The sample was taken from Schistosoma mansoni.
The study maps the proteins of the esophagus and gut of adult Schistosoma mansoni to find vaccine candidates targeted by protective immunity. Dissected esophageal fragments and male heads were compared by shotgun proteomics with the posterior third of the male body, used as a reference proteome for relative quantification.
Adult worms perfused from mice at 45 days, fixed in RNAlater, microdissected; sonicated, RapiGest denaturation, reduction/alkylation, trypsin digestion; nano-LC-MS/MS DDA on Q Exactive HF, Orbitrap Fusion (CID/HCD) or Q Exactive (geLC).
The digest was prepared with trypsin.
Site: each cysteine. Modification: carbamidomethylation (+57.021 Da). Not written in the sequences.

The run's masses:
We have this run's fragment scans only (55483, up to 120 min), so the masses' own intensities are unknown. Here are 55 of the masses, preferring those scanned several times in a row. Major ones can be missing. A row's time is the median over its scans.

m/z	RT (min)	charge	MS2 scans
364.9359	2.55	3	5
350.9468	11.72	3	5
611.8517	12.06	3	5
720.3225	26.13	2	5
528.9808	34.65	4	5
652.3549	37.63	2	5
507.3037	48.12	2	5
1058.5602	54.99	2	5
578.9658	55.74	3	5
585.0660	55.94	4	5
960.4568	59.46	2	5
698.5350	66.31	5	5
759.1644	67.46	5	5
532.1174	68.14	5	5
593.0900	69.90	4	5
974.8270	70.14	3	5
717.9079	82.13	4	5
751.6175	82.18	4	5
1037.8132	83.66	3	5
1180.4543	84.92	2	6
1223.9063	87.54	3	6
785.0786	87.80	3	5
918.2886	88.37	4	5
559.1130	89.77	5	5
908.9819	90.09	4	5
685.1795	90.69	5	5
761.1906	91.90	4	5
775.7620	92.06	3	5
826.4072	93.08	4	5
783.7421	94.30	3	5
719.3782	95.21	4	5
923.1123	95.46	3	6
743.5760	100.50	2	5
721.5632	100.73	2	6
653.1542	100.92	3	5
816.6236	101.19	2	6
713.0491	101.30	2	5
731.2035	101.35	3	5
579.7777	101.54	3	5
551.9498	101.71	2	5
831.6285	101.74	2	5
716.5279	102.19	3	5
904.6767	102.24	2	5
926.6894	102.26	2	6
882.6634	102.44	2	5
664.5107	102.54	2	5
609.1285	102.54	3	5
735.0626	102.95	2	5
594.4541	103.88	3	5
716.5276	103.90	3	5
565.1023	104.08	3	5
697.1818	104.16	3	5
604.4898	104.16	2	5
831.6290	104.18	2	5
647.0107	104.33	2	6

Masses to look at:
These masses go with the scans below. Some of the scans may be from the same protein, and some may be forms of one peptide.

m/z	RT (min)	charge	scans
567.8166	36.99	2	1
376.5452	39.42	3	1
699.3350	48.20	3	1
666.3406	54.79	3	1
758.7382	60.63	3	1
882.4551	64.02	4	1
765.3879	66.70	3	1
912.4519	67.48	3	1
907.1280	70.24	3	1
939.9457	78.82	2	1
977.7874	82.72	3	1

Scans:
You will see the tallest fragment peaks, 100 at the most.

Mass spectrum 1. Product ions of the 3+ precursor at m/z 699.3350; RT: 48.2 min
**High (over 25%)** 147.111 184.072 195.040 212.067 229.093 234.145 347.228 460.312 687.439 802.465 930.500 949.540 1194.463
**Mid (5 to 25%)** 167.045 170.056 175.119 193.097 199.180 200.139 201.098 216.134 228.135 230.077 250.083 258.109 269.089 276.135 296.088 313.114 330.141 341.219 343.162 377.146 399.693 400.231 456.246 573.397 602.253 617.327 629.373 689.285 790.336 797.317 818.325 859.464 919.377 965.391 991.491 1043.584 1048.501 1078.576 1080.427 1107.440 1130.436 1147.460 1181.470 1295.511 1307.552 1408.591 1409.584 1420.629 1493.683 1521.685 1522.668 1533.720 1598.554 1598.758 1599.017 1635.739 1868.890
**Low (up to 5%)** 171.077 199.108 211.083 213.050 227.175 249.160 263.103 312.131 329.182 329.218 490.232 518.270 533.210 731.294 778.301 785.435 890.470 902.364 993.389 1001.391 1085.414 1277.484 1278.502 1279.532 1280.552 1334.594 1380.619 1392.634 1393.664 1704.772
Top hit: NNTSSQRDDEFDNLILSK
How sure: 0.99
Ion assignments: y_1 = 147.111, y_2 = 234.145, y_3 = 347.228, y_4 = 460.312, y_5 = 573.397, y_6 = 687.439, y_7 = 802.465, y_8 = 949.540, y_9 = 1078.576, b_2 = 229.093, b_3 = 330.141, b_10 = 1147.460, y_2-H2O = 216.134, y_3-H2O = 329.218, y_7-NH3 = 785.435, b_2-H2O = 211.083, b_2-NH3 = 212.067, b_3-H2O = 312.131, b_3-NH3 = 313.114, b_9-NH3 = 1001.391, b_10-NH3 = 1130.436, a_2 = 201.098, precursor++ = 1048.501, int LI-CO = 199.180, int NL-CO = 200.139, int LI = 227.175, int NL = 228.135, int DN = 230.077, int FD = 263.103, int NLI = 341.219, int DNL = 343.162, int FDN = 377.146, int DNLI = 456.246, int FDNL = 490.232

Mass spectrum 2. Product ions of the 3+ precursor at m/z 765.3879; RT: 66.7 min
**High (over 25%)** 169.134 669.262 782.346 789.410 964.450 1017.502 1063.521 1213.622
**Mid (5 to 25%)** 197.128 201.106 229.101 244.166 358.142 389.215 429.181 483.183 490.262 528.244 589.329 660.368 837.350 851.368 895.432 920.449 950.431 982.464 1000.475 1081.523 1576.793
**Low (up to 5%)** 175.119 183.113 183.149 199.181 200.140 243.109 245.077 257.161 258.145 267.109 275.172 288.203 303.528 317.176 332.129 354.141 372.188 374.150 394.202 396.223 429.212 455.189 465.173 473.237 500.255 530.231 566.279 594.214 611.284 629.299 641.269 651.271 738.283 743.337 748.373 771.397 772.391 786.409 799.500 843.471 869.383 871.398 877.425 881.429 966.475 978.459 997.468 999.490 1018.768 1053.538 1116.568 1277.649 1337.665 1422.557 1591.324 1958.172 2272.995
Top hit: TDHEWILSVPVPMEAVTNQK
How sure: 0.99
Ion assignments: y_2 = 275.172, y_3 = 389.215, y_4 = 490.262, y_5 = 589.329, y_6 = 660.368, y_7 = 789.410, y_8 = 920.449, y_9 = 1017.502, y_10 = 1116.568, y_11 = 1213.622, b_3 = 354.141, b_4 = 483.183, b_5 = 669.262, b_6 = 782.346, b_7 = 895.432, b_8 = 982.464, b_9 = 1081.523, b_11 = 1277.649, y_2-H2O = 257.161, y_2-NH3 = 258.145, y_3-NH3 = 372.188, y_4-NH3 = 473.237, y_7-H2O = 771.397, y_7-NH3 = 772.391, y_9-H2O = 999.490, y_9-NH3 = 1000.475, y_9-H2O++ = 500.255, b_4-H2O = 465.173, b_7-H2O = 877.425, b_8-H2O = 964.450, b_9-H2O = 1063.521, a_4 = 455.189, a_5 = 641.269, a_9 = 1053.538, int VP-CO = 169.134, int VP = 197.128, int PM-CO = 201.106, int PM = 229.101, int NQ = 243.109, int HE = 267.109, int MEA = 332.129, int PME = 358.142, int PMEA = 429.181, int EWI = 429.212, int PMEAV = 528.244, int PMEAVT = 629.299

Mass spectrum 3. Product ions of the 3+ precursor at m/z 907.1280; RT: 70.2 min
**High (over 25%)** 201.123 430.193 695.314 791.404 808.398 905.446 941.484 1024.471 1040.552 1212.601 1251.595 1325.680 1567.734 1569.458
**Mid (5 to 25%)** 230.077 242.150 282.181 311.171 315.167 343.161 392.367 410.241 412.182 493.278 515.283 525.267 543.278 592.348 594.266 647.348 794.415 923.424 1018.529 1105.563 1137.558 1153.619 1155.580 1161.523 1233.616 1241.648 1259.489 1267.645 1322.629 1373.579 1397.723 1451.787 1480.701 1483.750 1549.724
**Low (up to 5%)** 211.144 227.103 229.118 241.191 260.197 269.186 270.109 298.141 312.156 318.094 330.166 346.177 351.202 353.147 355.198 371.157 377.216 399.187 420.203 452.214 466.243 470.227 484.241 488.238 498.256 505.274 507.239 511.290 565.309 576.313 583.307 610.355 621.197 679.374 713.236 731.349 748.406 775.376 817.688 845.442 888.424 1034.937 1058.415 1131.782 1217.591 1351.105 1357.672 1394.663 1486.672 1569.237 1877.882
Top hit: SINDIPAIQTVSSAANLTDITSSNMR
How sure: 0.99
Ion assignments: y_3 = 420.203, y_4 = 507.239, y_5 = 594.266, y_6 = 695.314, y_7 = 808.398, y_8 = 923.424, y_9 = 1024.471, y_10 = 1137.558, y_11 = 1251.595, y_12 = 1322.629, y_14 = 1480.701, y_15 = 1567.734, b_2 = 201.123, b_3 = 315.167, b_4 = 430.193, b_5 = 543.278, b_14 = 1397.723, y_15-H2O = 1549.724, b_3-NH3 = 298.141, b_4-H2O = 412.182, b_5-H2O = 525.267, a_5 = 515.283, int IPA = 282.181, int IND = 343.161, int PAIQ = 410.241, int PAIQT = 511.290, int PAIQTV = 610.355
Further peaks fit a co-eluting peptide: TVESALGDVFFAAQTTR, 2+, precursor 906.96. Ions: b_3 = 330.166, y_3 = 377.216, b_5 = 488.238, y_4 = 505.274, y_5 = 576.313, y_6 = 647.348, y_7 = 794.415, y_8 = 941.484, y_9 = 1040.552, y_10 = 1155.580, y_11 = 1212.601, y_12 = 1325.680, y_14 = 1483.750

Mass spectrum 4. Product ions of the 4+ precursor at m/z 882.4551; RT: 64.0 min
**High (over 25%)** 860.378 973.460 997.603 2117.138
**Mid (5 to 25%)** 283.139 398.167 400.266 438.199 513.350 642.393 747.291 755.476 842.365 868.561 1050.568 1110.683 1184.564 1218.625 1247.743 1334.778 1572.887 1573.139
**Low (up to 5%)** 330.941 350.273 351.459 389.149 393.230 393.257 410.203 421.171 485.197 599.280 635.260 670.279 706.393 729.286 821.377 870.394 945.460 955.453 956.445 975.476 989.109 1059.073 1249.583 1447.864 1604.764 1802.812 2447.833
Top hit: LPQGDSFDIPNPEPGQGQSDISHLEILELPKR
How sure: 0.90
Ion assignments: y_3 = 400.266, y_4 = 513.350, y_5 = 642.393, y_6 = 755.476, y_7 = 868.561, y_8 = 997.603, y_9 = 1110.683, y_10 = 1247.743, y_11 = 1334.778, y_12 = 1447.864, y_19 = 2117.138, y_19++ = 1059.073, b_8 = 860.378, b_9 = 973.460, b_11 = 1184.564, b_8-H2O = 842.365, b_9-H2O = 955.453, int PQG = 283.139, int PQGD = 398.167, int PNPE = 438.199, int PQGDS = 485.197

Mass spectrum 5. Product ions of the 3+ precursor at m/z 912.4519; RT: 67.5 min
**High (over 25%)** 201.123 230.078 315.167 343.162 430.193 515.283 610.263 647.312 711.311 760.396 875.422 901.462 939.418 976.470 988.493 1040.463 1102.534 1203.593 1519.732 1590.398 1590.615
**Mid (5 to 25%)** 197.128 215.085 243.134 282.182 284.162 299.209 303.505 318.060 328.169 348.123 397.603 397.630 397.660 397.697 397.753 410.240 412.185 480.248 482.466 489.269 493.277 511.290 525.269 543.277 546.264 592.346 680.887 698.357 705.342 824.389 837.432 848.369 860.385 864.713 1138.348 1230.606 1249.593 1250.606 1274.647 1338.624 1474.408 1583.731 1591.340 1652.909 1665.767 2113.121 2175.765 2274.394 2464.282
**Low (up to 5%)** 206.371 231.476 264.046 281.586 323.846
Compared with scan 3, this peptide measures about 15.97 Da heavier. Recurring here: that scan's b_2, b_3, b_4 and b_5. Shifted by that mass: scan 3's y_9 to 1040.463, y_12 to 1338.624, y_15 to 1583.731.
Top hit: SINDIPAIQTVSSAANLTDITSSNM[+15.9949]R
How sure: 0.90
Ion assignments: y_5 = 610.263, y_6 = 711.311, y_7 = 824.389, y_8 = 939.418, y_9 = 1040.463, y_12 = 1338.624, y_13++ = 705.342, y_15 = 1583.731, b_2 = 201.123, b_3 = 315.167, b_4 = 430.193, b_5 = 543.277, y_5-CH4SO = 546.264, y_6-CH4SO = 647.312, y_7-CH4SO = 760.396, y_8-CH4SO = 875.422, y_9-CH4SO = 976.470, y_11-CH4SO = 1203.593, y_11-H2O = 1249.593, y_15-CH4SO = 1519.732, y_16-NH3 = 1665.767, b_4-H2O = 412.185, b_5-H2O = 525.269, a_5 = 515.283, int IPA = 282.182, int IND = 343.162, int PAIQ = 410.240, int PAIQT = 511.290, y_11-H2O isotope = 1250.606

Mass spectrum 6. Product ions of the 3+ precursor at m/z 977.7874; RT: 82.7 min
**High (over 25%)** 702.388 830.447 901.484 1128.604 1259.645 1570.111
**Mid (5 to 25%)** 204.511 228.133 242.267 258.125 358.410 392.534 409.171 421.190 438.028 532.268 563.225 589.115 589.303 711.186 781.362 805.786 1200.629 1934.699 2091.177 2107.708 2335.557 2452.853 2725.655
Top hit: AWEDDNICFISSYAMNLAQINNSVR
How sure: 0.90
Ion assignments: y_5 = 589.303, y_6 = 702.388, y_7 = 830.447, y_8 = 901.484, y_10 = 1128.604, y_11 = 1259.645, b_2 = 258.125, int NI = 228.133, int SSYA = 409.171, int ICF = 421.190

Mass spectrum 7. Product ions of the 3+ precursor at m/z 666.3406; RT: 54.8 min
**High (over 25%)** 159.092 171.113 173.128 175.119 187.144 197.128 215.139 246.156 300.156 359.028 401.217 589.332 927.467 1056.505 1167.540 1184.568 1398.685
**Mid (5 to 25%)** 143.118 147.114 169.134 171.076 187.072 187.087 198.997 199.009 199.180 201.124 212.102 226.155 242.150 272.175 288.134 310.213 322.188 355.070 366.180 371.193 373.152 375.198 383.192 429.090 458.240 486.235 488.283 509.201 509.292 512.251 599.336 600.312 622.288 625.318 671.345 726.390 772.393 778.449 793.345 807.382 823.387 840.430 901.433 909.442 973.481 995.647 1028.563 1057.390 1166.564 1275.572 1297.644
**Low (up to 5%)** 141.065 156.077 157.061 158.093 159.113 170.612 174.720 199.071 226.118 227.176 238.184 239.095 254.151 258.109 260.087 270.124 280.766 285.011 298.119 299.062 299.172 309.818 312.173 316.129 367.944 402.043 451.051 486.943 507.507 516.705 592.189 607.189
Top hit: LGEWLTLQESNHTLEAR
How sure: 0.99
Ion assignments: y_1 = 175.119, y_2 = 246.156, y_3 = 375.198, y_4 = 488.283, y_5 = 589.332, y_6 = 726.390, y_7 = 840.430, y_8 = 927.467, y_9 = 1056.505, y_10 = 1184.568, y_11 = 1297.644, y_12 = 1398.685, b_2 = 171.113, b_3 = 300.156, b_4 = 486.235, y_1-NH3 = 158.093, y_10-H2O = 1166.564, y_10-NH3 = 1167.540, a_2 = 143.118, a_4 = 458.240, int GE = 187.072, int LT-CO = 187.144, int LT-H2O = 197.128, int LT = 215.139, int LQ = 242.150, int QE = 258.109, int EW-CO = 288.134, int EW-H2O = 298.119, int EW = 316.129, int LQE = 371.193, int GEW = 373.152, int WLT = 401.217, W immonium = 159.092

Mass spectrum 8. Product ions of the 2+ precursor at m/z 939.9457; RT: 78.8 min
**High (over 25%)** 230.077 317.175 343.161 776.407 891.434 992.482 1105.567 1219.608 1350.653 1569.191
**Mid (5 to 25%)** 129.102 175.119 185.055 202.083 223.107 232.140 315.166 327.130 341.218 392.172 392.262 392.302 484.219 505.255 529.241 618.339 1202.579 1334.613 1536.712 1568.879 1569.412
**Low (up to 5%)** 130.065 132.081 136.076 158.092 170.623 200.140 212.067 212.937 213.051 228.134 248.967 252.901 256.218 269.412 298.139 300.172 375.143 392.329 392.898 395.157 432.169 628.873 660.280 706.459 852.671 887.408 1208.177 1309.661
Top hit: DNLWMNLTDGTILCGR
How sure: 0.99
Ion assignments: y_1 = 175.119, y_2 = 232.140, y_3 = 392.172, y_4 = 505.255, y_5 = 618.339, y_7 = 776.407, y_8 = 891.434, y_9 = 992.482, y_10 = 1105.567, y_11 = 1219.608, y_12 = 1350.653, b_2 = 230.077, b_3 = 343.161, b_4 = 529.241, b_5 = 660.280, b_7 = 887.408, y_1-NH3 = 158.092, y_3-NH3 = 375.143, y_11-NH3 = 1202.579, b_2-H2O = 212.067, b_2-NH3 = 213.051, a_2 = 202.083, a_3 = 315.166, int NL-CO = 200.140, int NL = 228.134, int LW = 300.172, int WMN = 432.169

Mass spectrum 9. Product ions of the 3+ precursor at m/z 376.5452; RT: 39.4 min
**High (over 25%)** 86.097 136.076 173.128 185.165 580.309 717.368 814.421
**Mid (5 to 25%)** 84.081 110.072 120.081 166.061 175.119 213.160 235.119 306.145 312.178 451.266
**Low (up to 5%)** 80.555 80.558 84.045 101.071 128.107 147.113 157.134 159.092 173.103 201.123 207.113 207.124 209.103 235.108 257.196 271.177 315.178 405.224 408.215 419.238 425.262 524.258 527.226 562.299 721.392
Top hit: LSIPHEYIR
How sure: 0.99
Ion assignments: y_1 = 175.119, y_3 = 451.266, y_4 = 580.309, y_5 = 717.368, y_6 = 814.421, b_2 = 201.123, y_2-NH3 = 271.177, y_4-H2O = 562.299, a_2 = 173.128, int PH-CO = 207.124, int PH = 235.119, int PHEY = 527.226, E-H2O immonium = 84.045, L/I immonium = 86.097, H immonium = 110.072, Y immonium = 136.076

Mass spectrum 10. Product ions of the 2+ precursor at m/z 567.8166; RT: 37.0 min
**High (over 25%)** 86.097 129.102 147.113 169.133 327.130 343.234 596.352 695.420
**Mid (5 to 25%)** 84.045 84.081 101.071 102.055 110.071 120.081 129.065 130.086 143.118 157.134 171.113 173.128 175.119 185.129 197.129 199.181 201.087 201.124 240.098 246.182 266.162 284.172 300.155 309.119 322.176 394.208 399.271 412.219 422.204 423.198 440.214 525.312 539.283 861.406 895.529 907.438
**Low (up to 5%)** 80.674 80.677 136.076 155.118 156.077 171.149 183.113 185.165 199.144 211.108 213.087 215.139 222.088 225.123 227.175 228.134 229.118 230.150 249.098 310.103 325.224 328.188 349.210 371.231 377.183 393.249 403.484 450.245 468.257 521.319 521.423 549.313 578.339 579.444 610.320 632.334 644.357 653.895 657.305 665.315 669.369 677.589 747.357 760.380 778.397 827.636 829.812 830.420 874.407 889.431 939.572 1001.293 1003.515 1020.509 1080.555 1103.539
Top hit: [-17.0265]-QQSIVALQHK
How sure: 0.99
Ion assignments: y_1 = 147.113, y_2 = 284.172, y_4 = 525.312, y_5 = 596.352, y_6 = 695.420, y_8 = 895.529, b_2 = 240.098, b_3 = 327.130, b_4 = 440.214, b_5 = 539.283, b_6 = 610.320, y_1-H2O = 129.102, y_1-NH3 = 130.086, y_2-H2O = 266.162, b_2-H2O = 222.088, b_3-H2O = 309.119, b_3-NH3 = 310.103, b_4-H2O = 422.204, a_1 = 84.045, a_4 = 412.219, int VA-CO = 143.118, int AL-CO = 157.134, int VA = 171.113, int SI-CO = 173.128, int SI-H2O = 183.113, int AL = 185.129, int SI = 201.124, int SIVA = 371.231, int ALQH = 450.245, K-NH3 immonium = 84.081, L/I immonium = 86.097, Q immonium = 101.071, H immonium = 110.071

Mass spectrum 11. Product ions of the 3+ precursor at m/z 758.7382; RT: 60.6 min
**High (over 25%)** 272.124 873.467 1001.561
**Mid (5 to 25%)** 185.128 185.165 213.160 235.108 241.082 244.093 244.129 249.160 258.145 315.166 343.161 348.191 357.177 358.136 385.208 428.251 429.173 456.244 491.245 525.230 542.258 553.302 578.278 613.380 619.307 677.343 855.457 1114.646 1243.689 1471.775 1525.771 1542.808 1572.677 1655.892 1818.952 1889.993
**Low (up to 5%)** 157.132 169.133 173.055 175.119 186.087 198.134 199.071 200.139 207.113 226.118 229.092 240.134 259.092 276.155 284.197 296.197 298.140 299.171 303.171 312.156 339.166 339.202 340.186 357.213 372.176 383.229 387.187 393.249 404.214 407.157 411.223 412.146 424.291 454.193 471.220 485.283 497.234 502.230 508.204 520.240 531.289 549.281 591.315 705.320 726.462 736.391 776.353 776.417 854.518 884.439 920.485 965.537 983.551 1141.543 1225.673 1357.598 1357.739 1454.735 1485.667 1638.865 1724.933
Top hit: GDVLAYIANNEIKPVVSSQEK
How sure: 0.99
Ion assignments: y_2 = 276.155, y_3 = 404.214, y_4 = 491.245, y_5 = 578.278, y_6 = 677.343, y_7 = 776.417, y_8 = 873.467, y_9 = 1001.561, y_10 = 1114.646, y_11 = 1243.689, y_12 = 1357.739, y_13 = 1471.775, y_13++ = 736.391, y_14 = 1542.808, y_15 = 1655.892, y_16 = 1818.952, y_17 = 1889.993, b_2 = 173.055, b_3 = 272.124, b_4 = 385.208, b_5 = 456.244, b_6 = 619.307, y_2-H2O = 258.145, y_3-NH3 = 387.187, y_8-H2O = 855.457, y_9-H2O = 983.551, y_11-H2O = 1225.673, y_13-NH3 = 1454.735, y_14-NH3 = 1525.771, y_15-NH3 = 1638.865, a_3 = 244.129, a_4 = 357.213, a_5 = 428.251, a_6 = 591.315, int LA-CO = 157.132, int LA = 185.128, int VL-CO = 185.165, int AN = 186.087, int AY-CO = 207.113, int VL = 213.160, int NN = 229.092, int AY = 235.108, int NE = 244.093, int VLA = 284.197, int PVV = 296.197, int IAN = 299.171, int NEI-H2O = 339.166, int LAY = 348.191, int NEI = 357.177, int NNE = 358.136, int PVVS = 383.229, int KPVV = 424.291, int ANNE = 429.173, int NNEI = 471.220

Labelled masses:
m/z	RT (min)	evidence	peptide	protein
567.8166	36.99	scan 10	[-17.0265]-QQSIVALQHK	Ubiquitin carboxyl-terminal hydrolase (G4LXM5)
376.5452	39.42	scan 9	LSIPHEYIR	Dihydrolipoamide acetyltransferase component of pyruvate dehydrogenase complex (A0A3Q0KH03)
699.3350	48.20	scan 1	NNTSSQRDDEFDNLILSK	Dihydrolipoamide acetyltransferase component of pyruvate dehydrogenase complex (A0A3Q0KH03)
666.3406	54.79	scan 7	LGEWLTLQESNHTLEAR	Ubiquitin carboxyl-terminal hydrolase (G4LXM5)
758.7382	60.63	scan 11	GDVLAYIANNEIKPVVSSQEK	Dihydrolipoamide acetyltransferase component of pyruvate dehydrogenase complex (A0A3Q0KH03)
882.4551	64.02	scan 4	LPQGDSFDIPNPEPGQGQSDISHLEILELPKR	Ubiquitin carboxyl-terminal hydrolase (G4LXM5)
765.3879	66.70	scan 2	TDHEWILSVPVPMEAVTNQK	Ubiquitin carboxyl-terminal hydrolase (G4LXM5)
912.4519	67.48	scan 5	SINDIPAIQTVSSAANLTDITSSNM[+15.9949]R	Dihydrolipoamide acetyltransferase component of pyruvate dehydrogenase complex (A0A3Q0KH03)
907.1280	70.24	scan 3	SINDIPAIQTVSSAANLTDITSSNMR	Dihydrolipoamide acetyltransferase component of pyruvate dehydrogenase complex (A0A3Q0KH03)
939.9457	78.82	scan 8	DNLWMNLTDGTILCGR	Ubiquitin carboxyl-terminal hydrolase (G4LXM5)
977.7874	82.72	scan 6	AWEDDNICFISSYAMNLAQINNSVR	Ubiquitin carboxyl-terminal hydrolase (G4LXM5)

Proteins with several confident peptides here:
- Scans 1, 3, 5, 9 and 11: 4 peptides of Dihydrolipoamide acetyltransferase component of pyruvate dehydrogenase complex (A0A3Q0KH03). These scans cover residues 178-224, 236-244 and 456-473 of its 483 residues.
- Scans 2, 4, 6, 7, 8 and 10: 6 peptides of Ubiquitin carboxyl-terminal hydrolase (G4LXM5). These scans cover residues 116-147, 173-197, 212-227, 310-326, 500-519 and 761-770 of its 916 residues.